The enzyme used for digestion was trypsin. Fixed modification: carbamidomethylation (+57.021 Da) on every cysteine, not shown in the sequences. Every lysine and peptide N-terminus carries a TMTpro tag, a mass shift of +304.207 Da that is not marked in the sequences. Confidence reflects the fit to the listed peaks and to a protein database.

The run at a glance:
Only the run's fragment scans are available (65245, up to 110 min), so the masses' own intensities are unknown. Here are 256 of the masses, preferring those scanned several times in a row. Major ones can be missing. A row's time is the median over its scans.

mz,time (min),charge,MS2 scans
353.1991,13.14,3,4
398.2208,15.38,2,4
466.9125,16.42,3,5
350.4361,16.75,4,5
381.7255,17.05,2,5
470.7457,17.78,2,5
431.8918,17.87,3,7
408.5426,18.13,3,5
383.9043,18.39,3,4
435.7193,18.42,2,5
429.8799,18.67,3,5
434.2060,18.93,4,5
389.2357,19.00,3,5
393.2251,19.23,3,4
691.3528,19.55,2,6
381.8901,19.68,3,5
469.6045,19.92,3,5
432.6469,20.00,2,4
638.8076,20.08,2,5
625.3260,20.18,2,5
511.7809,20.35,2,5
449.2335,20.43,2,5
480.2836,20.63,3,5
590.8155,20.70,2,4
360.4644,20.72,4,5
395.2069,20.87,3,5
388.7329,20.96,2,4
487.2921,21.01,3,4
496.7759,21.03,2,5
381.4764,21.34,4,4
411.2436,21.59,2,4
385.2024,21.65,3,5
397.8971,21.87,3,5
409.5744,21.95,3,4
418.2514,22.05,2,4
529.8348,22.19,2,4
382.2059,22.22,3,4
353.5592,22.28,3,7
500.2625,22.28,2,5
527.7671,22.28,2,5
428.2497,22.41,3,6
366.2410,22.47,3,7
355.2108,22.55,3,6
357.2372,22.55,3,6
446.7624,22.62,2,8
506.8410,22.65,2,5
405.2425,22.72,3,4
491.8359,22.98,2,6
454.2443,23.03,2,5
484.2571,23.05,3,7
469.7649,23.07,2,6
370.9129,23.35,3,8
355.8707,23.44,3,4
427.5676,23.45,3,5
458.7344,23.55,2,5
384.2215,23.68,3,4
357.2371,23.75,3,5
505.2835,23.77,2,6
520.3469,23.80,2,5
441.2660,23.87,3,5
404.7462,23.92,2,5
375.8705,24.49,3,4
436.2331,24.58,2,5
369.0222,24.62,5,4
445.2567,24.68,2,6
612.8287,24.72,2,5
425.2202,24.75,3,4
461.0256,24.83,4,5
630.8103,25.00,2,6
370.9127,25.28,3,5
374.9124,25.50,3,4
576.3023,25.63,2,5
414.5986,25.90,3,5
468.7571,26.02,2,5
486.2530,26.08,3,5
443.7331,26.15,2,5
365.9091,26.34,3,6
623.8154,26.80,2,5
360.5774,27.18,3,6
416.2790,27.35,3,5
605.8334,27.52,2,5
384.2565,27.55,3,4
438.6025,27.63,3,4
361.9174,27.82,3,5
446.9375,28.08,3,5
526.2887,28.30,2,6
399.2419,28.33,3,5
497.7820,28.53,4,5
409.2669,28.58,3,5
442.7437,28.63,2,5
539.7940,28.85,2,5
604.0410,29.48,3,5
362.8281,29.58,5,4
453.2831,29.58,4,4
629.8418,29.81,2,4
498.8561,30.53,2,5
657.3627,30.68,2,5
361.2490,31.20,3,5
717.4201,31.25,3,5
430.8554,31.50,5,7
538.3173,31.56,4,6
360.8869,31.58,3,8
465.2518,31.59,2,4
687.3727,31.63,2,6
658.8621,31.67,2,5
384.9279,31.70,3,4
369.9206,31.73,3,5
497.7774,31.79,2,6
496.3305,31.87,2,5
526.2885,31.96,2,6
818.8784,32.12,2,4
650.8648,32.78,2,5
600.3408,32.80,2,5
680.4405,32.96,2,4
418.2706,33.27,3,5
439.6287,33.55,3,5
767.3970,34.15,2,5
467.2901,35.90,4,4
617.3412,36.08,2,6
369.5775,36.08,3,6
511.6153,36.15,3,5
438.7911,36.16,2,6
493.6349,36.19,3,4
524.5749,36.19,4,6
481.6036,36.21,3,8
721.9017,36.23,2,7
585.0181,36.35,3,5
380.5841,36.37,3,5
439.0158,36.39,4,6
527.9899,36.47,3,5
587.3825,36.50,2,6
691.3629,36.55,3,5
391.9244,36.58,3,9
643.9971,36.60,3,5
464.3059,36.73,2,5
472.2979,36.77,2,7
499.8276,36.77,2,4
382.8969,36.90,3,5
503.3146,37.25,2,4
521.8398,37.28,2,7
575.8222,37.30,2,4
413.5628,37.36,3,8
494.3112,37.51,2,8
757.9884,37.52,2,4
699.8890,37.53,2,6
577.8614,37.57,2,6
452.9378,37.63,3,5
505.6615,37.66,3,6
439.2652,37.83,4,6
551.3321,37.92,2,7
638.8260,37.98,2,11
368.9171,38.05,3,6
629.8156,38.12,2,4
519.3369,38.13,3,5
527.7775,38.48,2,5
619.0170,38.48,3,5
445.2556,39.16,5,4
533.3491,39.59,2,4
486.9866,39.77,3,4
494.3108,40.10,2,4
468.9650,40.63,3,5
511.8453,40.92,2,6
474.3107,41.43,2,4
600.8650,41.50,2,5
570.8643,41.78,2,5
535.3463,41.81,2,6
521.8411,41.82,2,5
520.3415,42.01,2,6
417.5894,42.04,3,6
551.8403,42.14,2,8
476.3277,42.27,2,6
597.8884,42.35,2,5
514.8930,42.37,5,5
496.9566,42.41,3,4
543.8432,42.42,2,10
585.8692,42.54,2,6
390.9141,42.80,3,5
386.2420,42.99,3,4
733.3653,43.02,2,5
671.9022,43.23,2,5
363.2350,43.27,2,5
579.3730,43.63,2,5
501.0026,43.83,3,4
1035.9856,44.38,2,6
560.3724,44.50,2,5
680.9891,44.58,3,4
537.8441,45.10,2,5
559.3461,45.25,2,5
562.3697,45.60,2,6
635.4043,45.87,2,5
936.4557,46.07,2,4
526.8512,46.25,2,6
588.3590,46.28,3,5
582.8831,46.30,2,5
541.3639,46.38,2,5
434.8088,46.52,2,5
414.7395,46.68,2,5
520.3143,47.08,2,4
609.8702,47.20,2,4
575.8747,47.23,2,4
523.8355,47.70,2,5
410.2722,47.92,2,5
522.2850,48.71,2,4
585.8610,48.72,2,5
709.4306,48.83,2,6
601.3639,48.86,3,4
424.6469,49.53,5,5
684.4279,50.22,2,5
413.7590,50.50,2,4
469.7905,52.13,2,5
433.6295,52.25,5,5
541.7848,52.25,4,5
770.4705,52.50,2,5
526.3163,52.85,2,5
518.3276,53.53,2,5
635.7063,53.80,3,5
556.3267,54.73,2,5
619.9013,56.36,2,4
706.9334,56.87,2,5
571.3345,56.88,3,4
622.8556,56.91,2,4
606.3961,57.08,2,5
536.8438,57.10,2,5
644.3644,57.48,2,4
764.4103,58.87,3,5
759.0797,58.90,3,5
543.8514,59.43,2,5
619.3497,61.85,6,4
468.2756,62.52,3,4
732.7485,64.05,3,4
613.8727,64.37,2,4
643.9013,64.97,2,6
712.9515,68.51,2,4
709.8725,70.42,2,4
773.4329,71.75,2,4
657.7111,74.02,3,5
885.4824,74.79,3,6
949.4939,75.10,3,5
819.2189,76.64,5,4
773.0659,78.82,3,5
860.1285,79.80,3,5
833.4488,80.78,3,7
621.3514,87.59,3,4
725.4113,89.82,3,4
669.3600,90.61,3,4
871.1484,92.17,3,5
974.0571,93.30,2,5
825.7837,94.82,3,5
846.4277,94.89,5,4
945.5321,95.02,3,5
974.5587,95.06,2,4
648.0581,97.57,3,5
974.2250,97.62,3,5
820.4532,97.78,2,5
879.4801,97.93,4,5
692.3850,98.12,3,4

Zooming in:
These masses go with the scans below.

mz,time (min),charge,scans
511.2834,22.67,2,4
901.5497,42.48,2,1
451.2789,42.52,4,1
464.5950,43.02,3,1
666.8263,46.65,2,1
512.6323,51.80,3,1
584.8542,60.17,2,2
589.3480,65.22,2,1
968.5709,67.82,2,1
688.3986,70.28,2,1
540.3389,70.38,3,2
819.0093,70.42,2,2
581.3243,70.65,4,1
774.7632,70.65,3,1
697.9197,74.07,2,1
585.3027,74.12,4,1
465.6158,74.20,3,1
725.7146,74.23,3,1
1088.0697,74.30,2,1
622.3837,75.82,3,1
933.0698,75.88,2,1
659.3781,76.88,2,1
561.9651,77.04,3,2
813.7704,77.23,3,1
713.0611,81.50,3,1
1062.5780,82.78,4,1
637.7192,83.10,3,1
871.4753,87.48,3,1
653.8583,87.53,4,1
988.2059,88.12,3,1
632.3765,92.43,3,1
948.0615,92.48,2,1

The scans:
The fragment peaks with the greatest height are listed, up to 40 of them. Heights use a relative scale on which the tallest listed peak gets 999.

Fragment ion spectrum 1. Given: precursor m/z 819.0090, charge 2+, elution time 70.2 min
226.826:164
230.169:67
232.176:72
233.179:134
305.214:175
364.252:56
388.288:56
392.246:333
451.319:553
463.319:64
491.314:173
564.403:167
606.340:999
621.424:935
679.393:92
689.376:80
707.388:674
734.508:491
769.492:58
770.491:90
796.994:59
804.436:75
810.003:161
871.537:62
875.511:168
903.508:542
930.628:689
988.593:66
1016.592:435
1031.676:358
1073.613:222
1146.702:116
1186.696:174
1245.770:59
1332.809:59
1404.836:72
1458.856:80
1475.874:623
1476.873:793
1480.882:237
Peak assignments: 451.319 = y1+, 564.403 = y2+, 621.424 = y3+, 734.508 = y4+, 930.628 = y6+, 1031.676 = y7+, 1146.702 = y8+, 1245.770 = y9+, 392.246 = b1+, 491.314 = b2+, 606.340 = b3+, 707.388 = b4+, 804.436 = b5+, 903.508 = b6+, 1016.592 = b7+, 1073.613 = b8+, 1186.696 = b9+, 689.376 = b4-H2O+, 364.252 = a1+, 463.319 = a2+, 679.393 = a4+, 875.511 = a6+, 988.593 = a7+, 810.003 = precursor-H2O++, 305.214 = whole tag
Proposed sequence: SVDTPVIGLK, firm

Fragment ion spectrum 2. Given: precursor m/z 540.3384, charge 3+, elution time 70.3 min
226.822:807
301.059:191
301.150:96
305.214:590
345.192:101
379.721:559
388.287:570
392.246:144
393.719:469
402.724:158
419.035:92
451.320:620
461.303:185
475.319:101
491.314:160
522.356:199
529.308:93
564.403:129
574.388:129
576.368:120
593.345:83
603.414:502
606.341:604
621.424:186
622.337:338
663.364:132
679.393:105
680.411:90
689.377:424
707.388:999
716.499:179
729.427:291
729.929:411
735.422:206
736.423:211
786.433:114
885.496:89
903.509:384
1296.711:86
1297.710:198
Peak assignments: nothing assigned
Proposed sequence: no confident match

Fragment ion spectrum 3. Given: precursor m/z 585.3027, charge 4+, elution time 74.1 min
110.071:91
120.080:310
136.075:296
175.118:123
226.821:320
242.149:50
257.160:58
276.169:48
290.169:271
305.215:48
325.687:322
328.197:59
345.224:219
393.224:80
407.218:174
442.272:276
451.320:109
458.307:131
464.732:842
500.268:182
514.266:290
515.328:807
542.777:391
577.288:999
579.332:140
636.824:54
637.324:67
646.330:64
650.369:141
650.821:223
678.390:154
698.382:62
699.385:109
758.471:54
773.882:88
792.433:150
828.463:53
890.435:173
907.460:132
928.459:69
Peak assignments: 175.118 = y1+, 345.224 = y3+, 458.307 = y4+, 515.328 = y5+, 678.390 = y6+, 792.433 = y7+, 907.460 = y8+, 442.272 = b1+, 579.332 = b2+, 290.169 = b2++, 650.369 = b3+, 325.687 = b3++, 407.218 = b4++, 928.459 = b5+, 464.732 = b5++, 514.266 = b6++, 542.777 = b7++, 773.882 = b11++, 257.160 = y2-NH3+, 328.197 = y3-NH3+, 890.435 = y8-NH3+, 577.288 = b8-H2O++, 650.821 = b9-H2O++, 242.149 = int GIA, 110.071 = immonium H, 120.080 = immonium F, 136.075 = immonium Y, 305.215 = whole tag
Proposed sequence: HHAYDVGSFLDNYGIAVR, firm

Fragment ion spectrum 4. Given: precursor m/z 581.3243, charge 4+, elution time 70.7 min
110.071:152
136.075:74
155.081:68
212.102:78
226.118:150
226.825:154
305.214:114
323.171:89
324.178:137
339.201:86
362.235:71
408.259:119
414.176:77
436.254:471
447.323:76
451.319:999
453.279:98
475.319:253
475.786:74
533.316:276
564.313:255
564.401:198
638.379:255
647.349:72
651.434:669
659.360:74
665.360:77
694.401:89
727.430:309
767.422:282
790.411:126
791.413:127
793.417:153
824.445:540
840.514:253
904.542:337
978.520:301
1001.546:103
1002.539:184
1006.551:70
Peak assignments: 451.319 = y1+, 694.401 = y3+, 904.542 = y5+, 659.360 = y8++, 436.254 = b1+, 564.313 = b2+, 665.360 = b3+, 793.417 = b4+, 647.349 = b3-H2O+, 408.259 = a1+, 414.176 = int FEH, 110.071 = immonium H, 305.214 = whole tag
Proposed sequence: MQTQVLFEHPLNEK, firm
Apparently also in the isolation window: GIYEGPGISIK, 3+, precursor 581.35. Ions: 475.319 = b2+, 564.401 = y2+, 638.379 = b3+, 651.434 = y3+, 767.422 = b4+, 824.445 = b5+, 978.520 = b7+

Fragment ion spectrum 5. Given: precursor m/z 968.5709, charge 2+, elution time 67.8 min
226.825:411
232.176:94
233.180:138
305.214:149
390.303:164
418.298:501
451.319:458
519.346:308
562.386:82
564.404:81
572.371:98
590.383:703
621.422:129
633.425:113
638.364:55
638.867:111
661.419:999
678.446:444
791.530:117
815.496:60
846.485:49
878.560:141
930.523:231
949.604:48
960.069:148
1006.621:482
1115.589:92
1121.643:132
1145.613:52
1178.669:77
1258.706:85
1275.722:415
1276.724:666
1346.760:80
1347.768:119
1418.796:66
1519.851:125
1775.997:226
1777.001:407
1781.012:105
Peak assignments: 451.319 = y1+, 564.404 = y2+, 621.422 = y3+, 678.446 = y4+, 791.530 = y5+, 878.560 = y6+, 949.604 = y7+, 1006.621 = y8+, 1121.643 = y9+, 1178.669 = y10+, 1275.722 = y11+, 638.364 = y11++, 1346.760 = y12+, 418.298 = b1+, 519.346 = b2+, 590.383 = b3+, 661.419 = b4+, 815.496 = b6+, 930.523 = b7+, 1145.613 = b10+, 1258.706 = b11+, 572.371 = b3-H2O+, 390.303 = a1+, 562.386 = a3+, 633.425 = a4+, 305.214 = whole tag, 1347.768 = y12+ isotope
Proposed sequence: LTAAPGN(+0.98)GASIGGLK, firm

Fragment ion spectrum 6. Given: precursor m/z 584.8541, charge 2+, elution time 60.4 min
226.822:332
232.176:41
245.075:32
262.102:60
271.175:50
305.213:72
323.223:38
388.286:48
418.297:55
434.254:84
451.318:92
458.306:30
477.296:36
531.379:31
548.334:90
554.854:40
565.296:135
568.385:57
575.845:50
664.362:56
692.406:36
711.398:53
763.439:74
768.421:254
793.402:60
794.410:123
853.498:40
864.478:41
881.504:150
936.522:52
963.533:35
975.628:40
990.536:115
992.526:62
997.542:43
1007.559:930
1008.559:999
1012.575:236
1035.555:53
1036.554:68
Peak assignments: 458.306 = y4+, 692.406 = y6+, 763.439 = y7+, 477.296 = b2+, 548.334 = b3+, 711.398 = b4+, 768.421 = b5+, 881.504 = b6+, 271.175 = y2-NH3+, 575.845 = precursor-H2O++, 305.213 = whole tag
Proposed sequence: TAAYGLLR, firm

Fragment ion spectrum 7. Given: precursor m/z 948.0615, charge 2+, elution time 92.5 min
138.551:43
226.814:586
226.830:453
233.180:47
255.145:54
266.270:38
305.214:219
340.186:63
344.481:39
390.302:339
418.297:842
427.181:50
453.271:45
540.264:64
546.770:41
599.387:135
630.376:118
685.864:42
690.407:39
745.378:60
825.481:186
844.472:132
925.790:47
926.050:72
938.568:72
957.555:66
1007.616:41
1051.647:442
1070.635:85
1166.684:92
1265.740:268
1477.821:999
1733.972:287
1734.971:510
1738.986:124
Peak assignments: 599.387 = y5+, 825.481 = y7+, 938.568 = y8+, 1051.647 = y9+, 1166.684 = y10+, 1265.740 = y11+, 1477.821 = y13+, 418.297 = b1+, 630.376 = b3+, 844.472 = b5+, 957.555 = b6+, 1070.635 = b7+, 255.145 = y2-NH3+, 390.302 = a1+, 340.186 = int LPE, 427.181 = int PDVD, 453.271 = int LLPE, 540.264 = int PDVDL, 305.214 = whole tag
Proposed sequence: LPDVDLLPELITPR, firm

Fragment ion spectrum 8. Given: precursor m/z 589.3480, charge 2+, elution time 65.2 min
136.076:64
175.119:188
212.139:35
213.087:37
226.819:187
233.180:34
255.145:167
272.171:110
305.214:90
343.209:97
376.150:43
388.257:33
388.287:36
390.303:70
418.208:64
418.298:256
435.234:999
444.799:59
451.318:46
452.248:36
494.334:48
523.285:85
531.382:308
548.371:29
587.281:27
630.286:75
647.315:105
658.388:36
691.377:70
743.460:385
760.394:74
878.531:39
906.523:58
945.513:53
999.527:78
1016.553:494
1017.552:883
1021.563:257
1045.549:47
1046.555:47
Peak assignments: 175.119 = y1+, 272.171 = y2+, 435.234 = y3+, 647.315 = y5+, 760.394 = y6+, 418.298 = b1+, 531.382 = b2+, 743.460 = b4+, 906.523 = b5+, 255.145 = y2-NH3+, 418.208 = y3-NH3+, 630.286 = y5-NH3+, 390.303 = a1+, 878.531 = a5+, 213.087 = int PD, 376.150 = int PDY, 136.076 = immonium Y, 305.214 = whole tag
Proposed sequence: LLPDYPR, firm

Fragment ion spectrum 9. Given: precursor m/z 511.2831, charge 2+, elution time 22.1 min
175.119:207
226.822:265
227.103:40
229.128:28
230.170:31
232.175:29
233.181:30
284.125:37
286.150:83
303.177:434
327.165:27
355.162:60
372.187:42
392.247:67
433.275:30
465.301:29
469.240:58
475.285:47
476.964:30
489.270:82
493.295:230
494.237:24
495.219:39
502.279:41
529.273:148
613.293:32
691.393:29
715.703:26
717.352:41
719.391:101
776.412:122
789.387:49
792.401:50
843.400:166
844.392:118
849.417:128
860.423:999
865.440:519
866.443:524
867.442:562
Peak assignments: 175.119 = y1+, 303.177 = y3+, 529.273 = y5+, 392.247 = b1+, 493.295 = b2+, 719.391 = b4+, 776.412 = b5+, 229.128 = y2-NH3+, 286.150 = y3-NH3+, 613.293 = y6-NH3+, 475.285 = b2-H2O+, 465.301 = a2+, 691.393 = a4+, 502.279 = precursor-H2O++, 284.125 = int PEG, 355.162 = int PEGA
Proposed sequence: STPEGAR, firm

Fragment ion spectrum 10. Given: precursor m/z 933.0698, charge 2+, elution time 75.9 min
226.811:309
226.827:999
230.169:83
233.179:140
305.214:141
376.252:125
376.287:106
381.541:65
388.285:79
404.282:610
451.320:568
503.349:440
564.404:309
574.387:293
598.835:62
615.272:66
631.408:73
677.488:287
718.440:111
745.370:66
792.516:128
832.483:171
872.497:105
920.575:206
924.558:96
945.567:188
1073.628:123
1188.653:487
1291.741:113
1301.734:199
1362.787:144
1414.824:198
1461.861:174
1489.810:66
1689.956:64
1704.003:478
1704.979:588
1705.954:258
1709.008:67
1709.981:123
Peak assignments: 451.320 = y1+, 564.404 = y2+, 677.488 = y3+, 792.516 = y4+, 920.575 = y5+, 1291.741 = y9+, 1362.787 = y10+, 1461.861 = y11+, 404.282 = b1+, 503.349 = b2+, 574.387 = b3+, 631.408 = b4+, 718.440 = b5+, 832.483 = b6+, 945.567 = b7+, 1073.628 = b8+, 1188.653 = b9+, 1301.734 = b10+, 1414.824 = b11+, 376.287 = a1+, 924.558 = precursor-NH3++, 305.214 = whole tag
Proposed sequence: VVAGSNLQDIIK, firm

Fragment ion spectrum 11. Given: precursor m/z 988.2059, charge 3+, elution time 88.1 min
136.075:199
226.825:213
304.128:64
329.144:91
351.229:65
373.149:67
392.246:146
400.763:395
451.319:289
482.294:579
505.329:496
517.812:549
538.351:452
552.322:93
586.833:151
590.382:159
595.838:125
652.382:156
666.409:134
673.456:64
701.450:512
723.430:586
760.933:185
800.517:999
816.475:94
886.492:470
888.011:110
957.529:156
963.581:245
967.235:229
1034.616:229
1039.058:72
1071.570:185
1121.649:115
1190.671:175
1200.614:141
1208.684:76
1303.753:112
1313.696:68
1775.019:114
Peak assignments: 451.319 = y1+, 538.351 = y2+, 666.409 = y3+, 723.430 = y4+, 886.492 = y5+, 957.529 = y6+, 1071.570 = y7+, 1200.614 = y8+, 1313.696 = y9+, 392.246 = b1+, 505.329 = b2+, 701.450 = b4+, 800.517 = b5+, 963.581 = b6+, 1034.616 = b7+, 1121.649 = b8+, 1208.684 = b9+, 1190.671 = b9-H2O+, 1303.753 = b10-H2O+, 673.456 = a4+, 329.144 = int QAE, 136.075 = immonium Y
Proposed sequence: SIPVVYASSIQAELENAYGQSK, firm

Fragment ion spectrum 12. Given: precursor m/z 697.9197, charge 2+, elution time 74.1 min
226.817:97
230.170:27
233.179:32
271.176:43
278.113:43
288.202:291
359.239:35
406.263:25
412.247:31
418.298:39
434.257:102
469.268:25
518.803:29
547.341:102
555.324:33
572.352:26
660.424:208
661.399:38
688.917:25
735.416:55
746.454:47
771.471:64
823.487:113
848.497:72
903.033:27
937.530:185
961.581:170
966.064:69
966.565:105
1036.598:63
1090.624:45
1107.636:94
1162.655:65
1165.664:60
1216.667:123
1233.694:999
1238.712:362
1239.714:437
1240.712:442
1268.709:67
Peak assignments: 288.202 = y2+, 359.239 = y3+, 572.352 = y5+, 735.416 = y6+, 848.497 = y7+, 961.581 = y8+, 434.257 = b1+, 547.341 = b2+, 660.424 = b3+, 823.487 = b4+, 937.530 = b5+, 1036.598 = b6+, 1107.636 = b7+, 271.176 = y2-NH3+, 555.324 = y5-NH3+, 406.263 = a1+, 688.917 = precursor-H2O++
Proposed sequence: ELLYNVAIR, firm

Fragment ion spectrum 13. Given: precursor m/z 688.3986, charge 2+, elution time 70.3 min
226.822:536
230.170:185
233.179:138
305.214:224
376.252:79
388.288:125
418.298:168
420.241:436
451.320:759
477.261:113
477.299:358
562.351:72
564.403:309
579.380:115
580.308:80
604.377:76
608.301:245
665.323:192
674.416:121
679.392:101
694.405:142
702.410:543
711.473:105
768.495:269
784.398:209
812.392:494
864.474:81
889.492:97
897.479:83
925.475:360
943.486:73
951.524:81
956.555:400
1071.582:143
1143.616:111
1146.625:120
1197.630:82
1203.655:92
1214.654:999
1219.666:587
Peak assignments: 451.320 = y1+, 564.403 = y2+, 711.473 = y3+, 768.495 = y4+, 956.555 = y6+, 420.241 = b1+, 477.261 = b2+, 608.301 = b3+, 665.323 = b4+, 812.392 = b5+, 925.475 = b6+, 580.308 = a3+, 784.398 = a5+, 897.479 = a6+, 679.392 = precursor-H2O++, 305.214 = whole tag
Proposed sequence: DGMGFLK, firm

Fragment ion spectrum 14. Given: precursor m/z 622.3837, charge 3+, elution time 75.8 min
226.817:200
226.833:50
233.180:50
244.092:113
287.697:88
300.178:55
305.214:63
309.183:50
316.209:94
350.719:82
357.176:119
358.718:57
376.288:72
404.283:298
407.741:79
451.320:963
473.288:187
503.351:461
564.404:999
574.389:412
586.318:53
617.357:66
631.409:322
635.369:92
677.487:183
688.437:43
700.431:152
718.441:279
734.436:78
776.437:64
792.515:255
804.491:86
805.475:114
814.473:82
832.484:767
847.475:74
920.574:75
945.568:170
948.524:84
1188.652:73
Same neutral mass as scan 10, in a different charge state and at about the same time. Recurring here: that scan's b6+, b7+, b9+, y1+, y2+, y3+, y4+ and y5+.
Peak assignments: 451.320 = y1+, 564.404 = y2+, 677.487 = y3+, 792.515 = y4+, 920.574 = y5+, 404.283 = b1+, 503.351 = b2+, 574.389 = b3+, 631.409 = b4+, 718.441 = b5+, 832.484 = b6+, 945.568 = b7+, 1188.652 = b9+, 700.431 = b5-H2O+, 814.473 = b6-H2O+, 376.288 = a1+, 804.491 = a6+, 244.092 = int QD, 357.176 = int LQD, 305.214 = whole tag
Proposed sequence: VVAGSNLQDIIK, firm

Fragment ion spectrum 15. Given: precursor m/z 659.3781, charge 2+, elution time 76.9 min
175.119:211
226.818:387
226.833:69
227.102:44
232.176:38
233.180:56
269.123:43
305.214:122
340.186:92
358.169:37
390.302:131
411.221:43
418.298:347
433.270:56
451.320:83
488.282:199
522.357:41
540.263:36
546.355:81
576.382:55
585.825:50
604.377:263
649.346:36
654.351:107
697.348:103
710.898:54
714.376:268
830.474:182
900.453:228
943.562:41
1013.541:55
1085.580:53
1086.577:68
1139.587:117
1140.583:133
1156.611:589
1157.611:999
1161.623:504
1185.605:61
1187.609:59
Peak assignments: 175.119 = y1+, 488.282 = y4+, 714.376 = y6+, 900.453 = y7+, 418.298 = b1+, 604.377 = b2+, 830.474 = b4+, 943.562 = b5+, 358.169 = y3-NH3+, 697.348 = y6-NH3+, 390.302 = a1+, 576.382 = a2+, 340.186 = int PEL, 411.221 = int PELA, 540.263 = int PELAE, 305.214 = whole tag
Proposed sequence: LWPELAER, firm

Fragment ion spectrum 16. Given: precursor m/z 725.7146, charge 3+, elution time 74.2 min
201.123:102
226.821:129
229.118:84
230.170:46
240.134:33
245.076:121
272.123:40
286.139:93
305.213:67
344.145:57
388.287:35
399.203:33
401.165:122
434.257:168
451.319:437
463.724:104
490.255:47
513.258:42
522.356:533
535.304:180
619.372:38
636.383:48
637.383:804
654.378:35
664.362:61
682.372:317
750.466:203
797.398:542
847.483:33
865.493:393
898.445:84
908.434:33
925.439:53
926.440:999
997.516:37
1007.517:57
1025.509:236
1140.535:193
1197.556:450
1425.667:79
Peak assignments: 451.319 = y1+, 522.356 = y2+, 637.383 = y3+, 750.466 = y4+, 865.493 = y5+, 434.257 = b1+, 535.304 = b2+, 682.372 = b3+, 797.398 = b4+, 926.440 = b5+, 1025.509 = b6+, 1140.535 = b7+, 1197.556 = b8+, 1425.667 = b10+, 619.372 = y3-H2O+, 847.483 = y5-H2O+, 664.362 = b3-H2O+, 908.434 = b5-H2O+, 654.378 = a3+, 898.445 = a5+, 997.516 = a6+, 201.123 = int EV-CO, 229.118 = int EV, 245.076 = int DE, 272.123 = int VDG, 286.139 = int DGI, 344.145 = int DEV, 401.165 = int EVDG, 305.213 = whole tag
Proposed sequence: ETFDEVDGIDIDAK, firm

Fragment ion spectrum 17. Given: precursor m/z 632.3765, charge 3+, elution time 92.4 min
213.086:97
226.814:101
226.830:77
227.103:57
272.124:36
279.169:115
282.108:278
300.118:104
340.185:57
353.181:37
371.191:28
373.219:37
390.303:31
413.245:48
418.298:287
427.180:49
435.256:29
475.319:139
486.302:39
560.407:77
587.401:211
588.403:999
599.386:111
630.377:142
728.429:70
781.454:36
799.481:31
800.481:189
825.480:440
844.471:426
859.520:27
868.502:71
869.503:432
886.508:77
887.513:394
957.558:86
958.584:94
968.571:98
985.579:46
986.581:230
Same neutral mass as scan 7, in a different charge state and at about the same time. Recurring here: scan 7's b1+, b3+, b5+, b6+, y5+ and y7+.
Peak assignments: 373.219 = y3+, 486.302 = y4+, 599.386 = y5+, 728.429 = y6+, 825.480 = y7+, 413.245 = y7++, 418.298 = b1+, 630.377 = b3+, 844.471 = b5+, 957.558 = b6+, 390.303 = a1+, 340.185 = int LPE, 427.180 = int PDVD
Proposed sequence: LPDVDLLPELITPR, firm

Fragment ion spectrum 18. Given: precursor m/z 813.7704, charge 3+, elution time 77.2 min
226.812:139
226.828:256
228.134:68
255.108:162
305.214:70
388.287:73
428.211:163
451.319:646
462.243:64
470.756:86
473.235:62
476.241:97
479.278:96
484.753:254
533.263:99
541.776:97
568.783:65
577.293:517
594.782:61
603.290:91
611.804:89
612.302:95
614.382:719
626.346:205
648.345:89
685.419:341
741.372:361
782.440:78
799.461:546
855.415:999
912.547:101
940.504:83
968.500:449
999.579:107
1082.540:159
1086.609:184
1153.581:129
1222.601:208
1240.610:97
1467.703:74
Peak assignments: 451.319 = y1+, 614.382 = y2+, 685.419 = y3+, 799.461 = y4+, 912.547 = y5+, 999.579 = y6+, 1086.609 = y7+, 479.278 = b2+, 626.346 = b3+, 741.372 = b4+, 855.415 = b5+, 968.500 = b6+, 1082.540 = b7+, 1153.581 = b8+, 1240.610 = b9+, 782.440 = y4-NH3+, 1222.601 = b9-H2O+, 940.504 = a6+, 228.134 = int NI, 305.214 = whole tag
Proposed sequence: SSFN(+0.98)NINASISSINAYK, firm

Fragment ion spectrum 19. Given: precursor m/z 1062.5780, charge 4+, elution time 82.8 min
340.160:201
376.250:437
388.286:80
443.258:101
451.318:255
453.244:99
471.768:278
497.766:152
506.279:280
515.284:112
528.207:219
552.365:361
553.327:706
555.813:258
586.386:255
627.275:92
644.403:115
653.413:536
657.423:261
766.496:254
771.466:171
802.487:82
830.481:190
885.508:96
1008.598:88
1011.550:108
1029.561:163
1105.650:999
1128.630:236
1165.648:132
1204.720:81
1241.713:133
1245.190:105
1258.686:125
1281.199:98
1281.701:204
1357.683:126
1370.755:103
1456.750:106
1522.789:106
Peak assignments: 451.318 = y1+, 552.365 = y2+, 653.413 = y3+, 766.496 = y4+, 1008.598 = y7+, 1105.650 = y8+, 553.327 = y8++, 1204.720 = y9+, 1281.199 = y17++, 376.250 = b1+, 586.386 = b3+, 657.423 = b4+, 771.466 = b5+, 885.508 = b6+, 1029.561 = b8+, 1128.630 = b9+, 1241.713 = b10+, 1370.755 = b11+, 1165.648 = b17++, 1258.686 = b18++, 1011.550 = b8-H2O+, 340.160 = int PGGQ, 453.244 = int PGGQL, 528.207 = int PEWD, 627.275 = int PEWDV, 644.403 = int PNK, 830.481 = int PNKW, 1281.701 = y17++ isotope
Proposed sequence: APLANNGSVLEQSTPNKWPEWDVPGGQLTTK, firm

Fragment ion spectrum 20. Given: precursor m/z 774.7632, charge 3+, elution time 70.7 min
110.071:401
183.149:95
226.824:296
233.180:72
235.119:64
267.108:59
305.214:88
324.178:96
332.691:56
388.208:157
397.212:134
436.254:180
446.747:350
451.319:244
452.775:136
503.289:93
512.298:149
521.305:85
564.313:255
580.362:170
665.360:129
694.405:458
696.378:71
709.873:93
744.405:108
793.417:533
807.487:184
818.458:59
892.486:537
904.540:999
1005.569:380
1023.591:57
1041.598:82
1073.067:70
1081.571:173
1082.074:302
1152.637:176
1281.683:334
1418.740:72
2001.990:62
Same neutral mass as scan 4, at another charge and at about the same time. The peaks in common include that scan's b1+, b2+, b3+, b4+, y1+, y3+ and y5+.
Peak assignments: 451.319 = y1+, 580.362 = y2+, 694.405 = y3+, 807.487 = y4+, 904.540 = y5+, 452.775 = y5++, 1041.598 = y6+, 521.305 = y6++, 436.254 = b1+, 564.313 = b2+, 665.360 = b3+, 793.417 = b4+, 892.486 = b5+, 1005.569 = b6+, 1152.637 = b7+, 1281.683 = b8+, 1418.740 = b9+, 709.873 = b9++, 1023.591 = y6-H2O+, 512.298 = y6-H2O++, 235.119 = int HP, 267.108 = int EH, 110.071 = immonium H, 305.214 = whole tag
Proposed sequence: MQTQVLFEHPLNEK, firm

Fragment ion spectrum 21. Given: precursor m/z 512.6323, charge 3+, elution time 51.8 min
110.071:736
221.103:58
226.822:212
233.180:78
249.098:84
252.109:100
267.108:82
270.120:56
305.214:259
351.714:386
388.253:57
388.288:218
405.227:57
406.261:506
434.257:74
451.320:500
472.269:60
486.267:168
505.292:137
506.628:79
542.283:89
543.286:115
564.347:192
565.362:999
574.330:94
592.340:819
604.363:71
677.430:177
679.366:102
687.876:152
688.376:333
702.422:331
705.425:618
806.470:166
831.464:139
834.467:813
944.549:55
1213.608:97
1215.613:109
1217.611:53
Peak assignments: 451.320 = y1+, 565.362 = y2+, 702.422 = y3+, 351.714 = y3++, 831.464 = y4+, 944.549 = y5+, 406.261 = b1+, 592.340 = b2+, 705.425 = b3+, 834.467 = b4+, 486.267 = b5++, 543.286 = b6++, 574.330 = b2-H2O+, 564.347 = a2+, 677.430 = a3+, 806.470 = a4+, 506.628 = precursor-H2O+++, 249.098 = int EH-H2O, 252.109 = int HN, 267.108 = int EH, 110.071 = immonium H, 305.214 = whole tag
Proposed sequence: TWLEHNK, firm

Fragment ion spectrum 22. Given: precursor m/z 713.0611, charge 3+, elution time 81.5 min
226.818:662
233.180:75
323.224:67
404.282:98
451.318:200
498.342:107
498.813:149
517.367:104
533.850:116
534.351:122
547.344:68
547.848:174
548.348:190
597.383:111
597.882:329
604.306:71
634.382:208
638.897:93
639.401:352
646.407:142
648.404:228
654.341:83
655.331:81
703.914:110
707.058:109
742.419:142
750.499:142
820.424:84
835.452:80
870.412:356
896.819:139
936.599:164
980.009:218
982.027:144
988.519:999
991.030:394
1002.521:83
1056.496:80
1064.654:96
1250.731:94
Peak assignments: 498.342 = y4+, 634.382 = y10++, 742.419 = y12++, 835.452 = y14++, 654.341 = b3+, 870.412 = b5+, 1056.496 = b6+, 820.424 = b11++, 982.027 = b14++, 750.499 = y6-NH3+, 936.599 = y8-NH3+, 1064.654 = y9-NH3+, 1250.731 = y10-NH3+, 707.058 = precursor-H2O+++
Proposed sequence: YGESEWQSVIRPILR, good

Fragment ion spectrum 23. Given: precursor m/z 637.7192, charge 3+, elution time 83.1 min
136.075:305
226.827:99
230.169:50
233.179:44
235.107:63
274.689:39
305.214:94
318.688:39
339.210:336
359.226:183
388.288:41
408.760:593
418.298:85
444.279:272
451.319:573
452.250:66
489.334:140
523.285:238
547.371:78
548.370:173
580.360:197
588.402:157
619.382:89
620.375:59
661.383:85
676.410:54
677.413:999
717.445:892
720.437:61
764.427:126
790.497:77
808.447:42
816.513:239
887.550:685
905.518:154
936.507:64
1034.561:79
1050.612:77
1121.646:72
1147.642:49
Peak assignments: 451.319 = y1+, 580.360 = y2+, 677.413 = y3+, 339.210 = y3++, 790.497 = y4+, 418.298 = b1+, 489.334 = b2+, 588.402 = b3+, 717.445 = b4+, 816.513 = b5+, 887.550 = b6+, 1050.612 = b7+, 1121.646 = b8+, 235.107 = int AY, 136.075 = immonium Y, 305.214 = whole tag
Proposed sequence: IAVEVAYALPEK, firm

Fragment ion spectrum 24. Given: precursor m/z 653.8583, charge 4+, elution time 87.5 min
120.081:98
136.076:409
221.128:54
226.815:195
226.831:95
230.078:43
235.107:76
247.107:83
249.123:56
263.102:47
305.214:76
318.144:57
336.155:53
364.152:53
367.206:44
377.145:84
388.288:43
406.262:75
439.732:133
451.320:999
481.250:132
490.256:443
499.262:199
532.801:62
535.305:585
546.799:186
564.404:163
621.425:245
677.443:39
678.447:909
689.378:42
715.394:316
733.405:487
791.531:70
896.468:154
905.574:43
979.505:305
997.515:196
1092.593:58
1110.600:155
Peak assignments: 451.320 = y1+, 564.404 = y2+, 621.425 = y3+, 678.447 = y4+, 791.531 = y5+, 905.574 = y6+, 406.262 = b1+, 535.305 = b2+, 733.405 = b4+, 896.468 = b5+, 997.515 = b6+, 1110.600 = b7+, 715.394 = b4-H2O+, 979.505 = b6-H2O+, 1092.593 = b7-H2O+, 221.128 = int TF-CO, 230.078 = int DN, 235.107 = int YA, 249.123 = int TF, 263.102 = int FD, 318.144 = int YAT-H2O, 336.155 = int YAT, 364.152 = int TFD, 377.145 = int FDN, 120.081 = immonium F, 136.076 = immonium Y, 305.214 = whole tag
Proposed sequence: TEPTYTLYATFDNIGGLK, fair; or TEPTYTIYATFDNIGGLK, speculative
These differ only by I and L, which have the same mass.

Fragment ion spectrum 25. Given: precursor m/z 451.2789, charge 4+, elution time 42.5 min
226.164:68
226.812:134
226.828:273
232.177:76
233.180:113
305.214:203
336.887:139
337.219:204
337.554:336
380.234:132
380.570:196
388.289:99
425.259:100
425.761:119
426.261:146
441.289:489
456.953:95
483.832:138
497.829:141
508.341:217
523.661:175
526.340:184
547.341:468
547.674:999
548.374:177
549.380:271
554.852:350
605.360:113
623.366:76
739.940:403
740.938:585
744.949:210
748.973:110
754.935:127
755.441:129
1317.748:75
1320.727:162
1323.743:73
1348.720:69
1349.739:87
Peak assignments: 226.164 = y1++, 508.341 = y2+, 623.366 = y3+, 441.289 = b3++, 497.829 = b4++, 526.340 = b5++, 554.852 = b6++, 605.360 = y3-H2O+, 305.214 = whole tag
Proposed sequence: KSGIGGADGK, firm

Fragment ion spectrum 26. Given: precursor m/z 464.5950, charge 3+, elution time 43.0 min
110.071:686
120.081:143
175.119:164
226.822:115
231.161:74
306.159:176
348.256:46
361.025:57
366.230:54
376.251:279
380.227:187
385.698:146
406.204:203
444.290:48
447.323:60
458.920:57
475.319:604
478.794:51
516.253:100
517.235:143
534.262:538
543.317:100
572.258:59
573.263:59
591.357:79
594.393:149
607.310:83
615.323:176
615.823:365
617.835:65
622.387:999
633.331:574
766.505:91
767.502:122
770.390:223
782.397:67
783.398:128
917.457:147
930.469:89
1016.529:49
Peak assignments: 175.119 = y1+, 406.204 = y4+, 534.262 = y5+, 633.331 = y6+, 770.390 = y7+, 385.698 = y7++, 917.457 = y8+, 1016.529 = y9+, 376.251 = b1+, 475.319 = b2+, 622.387 = b3+, 380.227 = b4++, 516.253 = y5-H2O+, 517.235 = y5-NH3+, 615.323 = y6-H2O+, 348.256 = a1+, 447.323 = a2+, 594.393 = a3+, 458.920 = precursor-NH3+++, 110.071 = immonium H, 120.081 = immonium F
Proposed sequence: AVFHVQSSGR, firm

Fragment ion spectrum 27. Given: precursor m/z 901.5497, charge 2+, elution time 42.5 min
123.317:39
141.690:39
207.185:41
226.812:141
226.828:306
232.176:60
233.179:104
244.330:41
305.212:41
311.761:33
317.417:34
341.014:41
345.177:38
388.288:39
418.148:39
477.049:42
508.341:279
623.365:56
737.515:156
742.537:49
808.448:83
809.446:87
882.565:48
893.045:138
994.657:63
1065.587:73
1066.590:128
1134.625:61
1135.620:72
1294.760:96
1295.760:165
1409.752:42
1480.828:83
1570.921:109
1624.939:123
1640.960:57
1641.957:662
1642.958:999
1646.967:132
Peak assignments: 508.341 = y2+, 623.365 = y3+, 808.448 = y6+, 1065.587 = y9+, 737.515 = b1+, 994.657 = b4+, 1294.760 = b8+, 893.045 = precursor-NH3++, 305.212 = whole tag, 809.446 = y6+ isotope
Proposed sequence: KSGIGGADGK, good

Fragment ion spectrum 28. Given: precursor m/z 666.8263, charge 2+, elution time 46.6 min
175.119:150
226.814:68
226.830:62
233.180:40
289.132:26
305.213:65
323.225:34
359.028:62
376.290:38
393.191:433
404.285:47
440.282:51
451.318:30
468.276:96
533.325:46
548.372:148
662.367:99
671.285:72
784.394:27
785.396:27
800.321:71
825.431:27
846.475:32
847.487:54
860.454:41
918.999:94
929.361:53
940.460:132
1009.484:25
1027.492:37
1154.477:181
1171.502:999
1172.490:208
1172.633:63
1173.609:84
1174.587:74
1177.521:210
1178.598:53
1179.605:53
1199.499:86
Peak assignments: 175.119 = y1+, 393.191 = y3+, 671.285 = y5+, 800.321 = y6+, 929.361 = y7+, 404.285 = b1+, 533.325 = b2+, 662.367 = b3+, 825.431 = b4+, 940.460 = b5+, 1027.492 = b6+, 289.132 = y2-NH3+, 1009.484 = b6-H2O+, 376.290 = a1+, 305.213 = whole tag
Proposed sequence: VEEYDSMR, firm

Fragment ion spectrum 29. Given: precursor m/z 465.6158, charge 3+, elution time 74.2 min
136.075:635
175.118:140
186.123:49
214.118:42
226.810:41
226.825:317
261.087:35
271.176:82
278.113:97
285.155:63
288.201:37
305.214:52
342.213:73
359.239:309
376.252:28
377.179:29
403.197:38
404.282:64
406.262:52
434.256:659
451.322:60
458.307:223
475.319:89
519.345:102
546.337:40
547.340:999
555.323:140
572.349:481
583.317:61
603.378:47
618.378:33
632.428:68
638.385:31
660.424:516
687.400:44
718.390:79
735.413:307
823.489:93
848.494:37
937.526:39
The same neutral mass as scan 12, at another charge and at about the same time. Recurring here: scan 12's b3+, b4+, b5+, y2+, y3+, y5+, y6+ and y7+.
Peak assignments: 175.118 = y1+, 288.201 = y2+, 359.239 = y3+, 458.307 = y4+, 572.349 = y5+, 735.413 = y6+, 848.494 = y7+, 434.256 = b1+, 547.340 = b2+, 660.424 = b3+, 823.489 = b4+, 937.526 = b5+, 271.176 = y2-NH3+, 342.213 = y3-NH3+, 555.323 = y5-NH3+, 718.390 = y6-NH3+, 406.262 = a1+, 519.345 = a2+, 632.428 = a3+, 186.123 = int NV-CO, 214.118 = int NV, 278.113 = int YN, 285.155 = int NVA, 377.179 = int YNV, 136.075 = immonium Y, 305.214 = whole tag
Proposed sequence: ELLYNVAIR, firm

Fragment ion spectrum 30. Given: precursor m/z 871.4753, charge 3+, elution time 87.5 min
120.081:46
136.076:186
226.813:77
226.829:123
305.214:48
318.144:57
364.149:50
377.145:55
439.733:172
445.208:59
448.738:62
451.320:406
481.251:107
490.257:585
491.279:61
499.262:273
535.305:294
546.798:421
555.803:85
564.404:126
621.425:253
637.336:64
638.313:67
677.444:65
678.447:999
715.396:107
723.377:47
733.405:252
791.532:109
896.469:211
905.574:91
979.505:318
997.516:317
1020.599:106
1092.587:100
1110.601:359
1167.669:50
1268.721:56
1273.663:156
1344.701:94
Peak assignments: 451.320 = y1+, 564.404 = y2+, 621.425 = y3+, 678.447 = y4+, 791.532 = y5+, 905.574 = y6+, 1020.599 = y7+, 1167.669 = y8+, 1268.721 = y9+, 535.305 = b2+, 733.405 = b4+, 896.469 = b5+, 997.516 = b6+, 1110.601 = b7+, 1273.663 = b8+, 1344.701 = b9+, 715.396 = b4-H2O+, 979.505 = b6-H2O+, 1092.587 = b7-H2O+, 364.149 = int TFD, 377.145 = int FDN, 120.081 = immonium F, 136.076 = immonium Y, 305.214 = whole tag
Proposed sequence: TEPTYTLYATFDNIGGLK, fair; or TEPTYTIYATFDNIGGLK, speculative
These differ only by I and L, which have the same mass.

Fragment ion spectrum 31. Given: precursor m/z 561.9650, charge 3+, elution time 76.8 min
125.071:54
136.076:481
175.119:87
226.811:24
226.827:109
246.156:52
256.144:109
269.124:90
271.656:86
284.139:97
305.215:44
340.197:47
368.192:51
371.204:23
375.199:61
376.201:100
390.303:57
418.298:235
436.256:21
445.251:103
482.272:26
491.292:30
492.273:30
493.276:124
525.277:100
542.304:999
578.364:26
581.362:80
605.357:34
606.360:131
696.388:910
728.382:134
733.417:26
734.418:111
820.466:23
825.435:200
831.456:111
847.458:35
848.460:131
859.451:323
Peak assignments: 175.119 = y1+, 445.251 = y4+, 542.304 = y5+, 271.656 = y5++, 728.382 = y6+, 825.435 = y7+, 418.298 = b1+, 581.362 = b2+, 696.388 = b3+, 859.451 = b4+, 371.204 = y3-NH3+, 525.277 = y5-NH3+, 390.303 = a1+, 831.456 = a4+, 256.144 = int PW-CO, 269.124 = int PGN, 284.139 = int PW, 368.192 = int PGNV, 136.076 = immonium Y, 305.215 = whole tag
Proposed sequence: LYDYPWPGNVR, firm

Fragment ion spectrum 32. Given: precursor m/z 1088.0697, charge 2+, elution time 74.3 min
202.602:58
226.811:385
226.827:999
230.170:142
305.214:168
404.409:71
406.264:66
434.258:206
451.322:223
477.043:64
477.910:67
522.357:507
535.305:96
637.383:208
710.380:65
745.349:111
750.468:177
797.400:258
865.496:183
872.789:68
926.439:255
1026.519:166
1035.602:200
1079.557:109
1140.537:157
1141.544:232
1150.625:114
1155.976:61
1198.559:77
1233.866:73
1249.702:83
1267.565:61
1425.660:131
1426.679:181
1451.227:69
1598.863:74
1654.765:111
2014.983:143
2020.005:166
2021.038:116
Same neutral mass as scan 16, at another charge and at about the same time. Shared peaks include that scan's b5+, b7+, b10+, y1+, y2+, y3+, y4+ and y5+.
Peak assignments: 451.322 = y1+, 522.357 = y2+, 637.383 = y3+, 750.468 = y4+, 865.496 = y5+, 1035.602 = y7+, 1150.625 = y8+, 1249.702 = y9+, 434.258 = b1+, 535.305 = b2+, 797.400 = b4+, 926.439 = b5+, 1140.537 = b7+, 1425.660 = b10+, 406.264 = a1+, 1079.557 = precursor-NH3++, 305.214 = whole tag
Proposed sequence: ETFDEVDGIDIDAK, firm

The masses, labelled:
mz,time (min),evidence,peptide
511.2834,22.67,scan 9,STPEGAR
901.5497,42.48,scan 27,KSGIGGADGK
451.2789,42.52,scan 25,KSGIGGADGK
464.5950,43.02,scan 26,AVFHVQSSGR
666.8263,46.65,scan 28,VEEYDSMR
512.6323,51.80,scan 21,TWLEHNK
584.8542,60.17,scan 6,TAAYGLLR
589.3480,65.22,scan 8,LLPDYPR
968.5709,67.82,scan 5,LTAAPGN(+0.98)GASIGGLK
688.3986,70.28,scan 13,DGMGFLK
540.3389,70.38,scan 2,no label
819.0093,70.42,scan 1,SVDTPVIGLK
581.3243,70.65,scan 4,MQTQVLFEHPLNEK
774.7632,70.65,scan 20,MQTQVLFEHPLNEK
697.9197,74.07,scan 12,ELLYNVAIR
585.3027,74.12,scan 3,HHAYDVGSFLDNYGIAVR
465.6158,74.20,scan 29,ELLYNVAIR
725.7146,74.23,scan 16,ETFDEVDGIDIDAK
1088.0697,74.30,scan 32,ETFDEVDGIDIDAK
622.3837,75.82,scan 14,VVAGSNLQDIIK
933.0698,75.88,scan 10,VVAGSNLQDIIK
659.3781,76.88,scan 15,LWPELAER
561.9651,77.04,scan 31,LYDYPWPGNVR
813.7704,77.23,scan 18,SSFN(+0.98)NINASISSINAYK
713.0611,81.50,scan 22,YGESEWQSVIRPILR
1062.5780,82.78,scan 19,APLANNGSVLEQSTPNKWPEWDVPGGQLTTK
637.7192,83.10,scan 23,IAVEVAYALPEK
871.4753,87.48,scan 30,TEPTYTLYATFDNIGGLK (I or L uncertain)
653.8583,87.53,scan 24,TEPTYTLYATFDNIGGLK (I or L uncertain)
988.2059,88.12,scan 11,SIPVVYASSIQAELENAYGQSK
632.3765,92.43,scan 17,LPDVDLLPELITPR
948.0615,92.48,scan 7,LPDVDLLPELITPR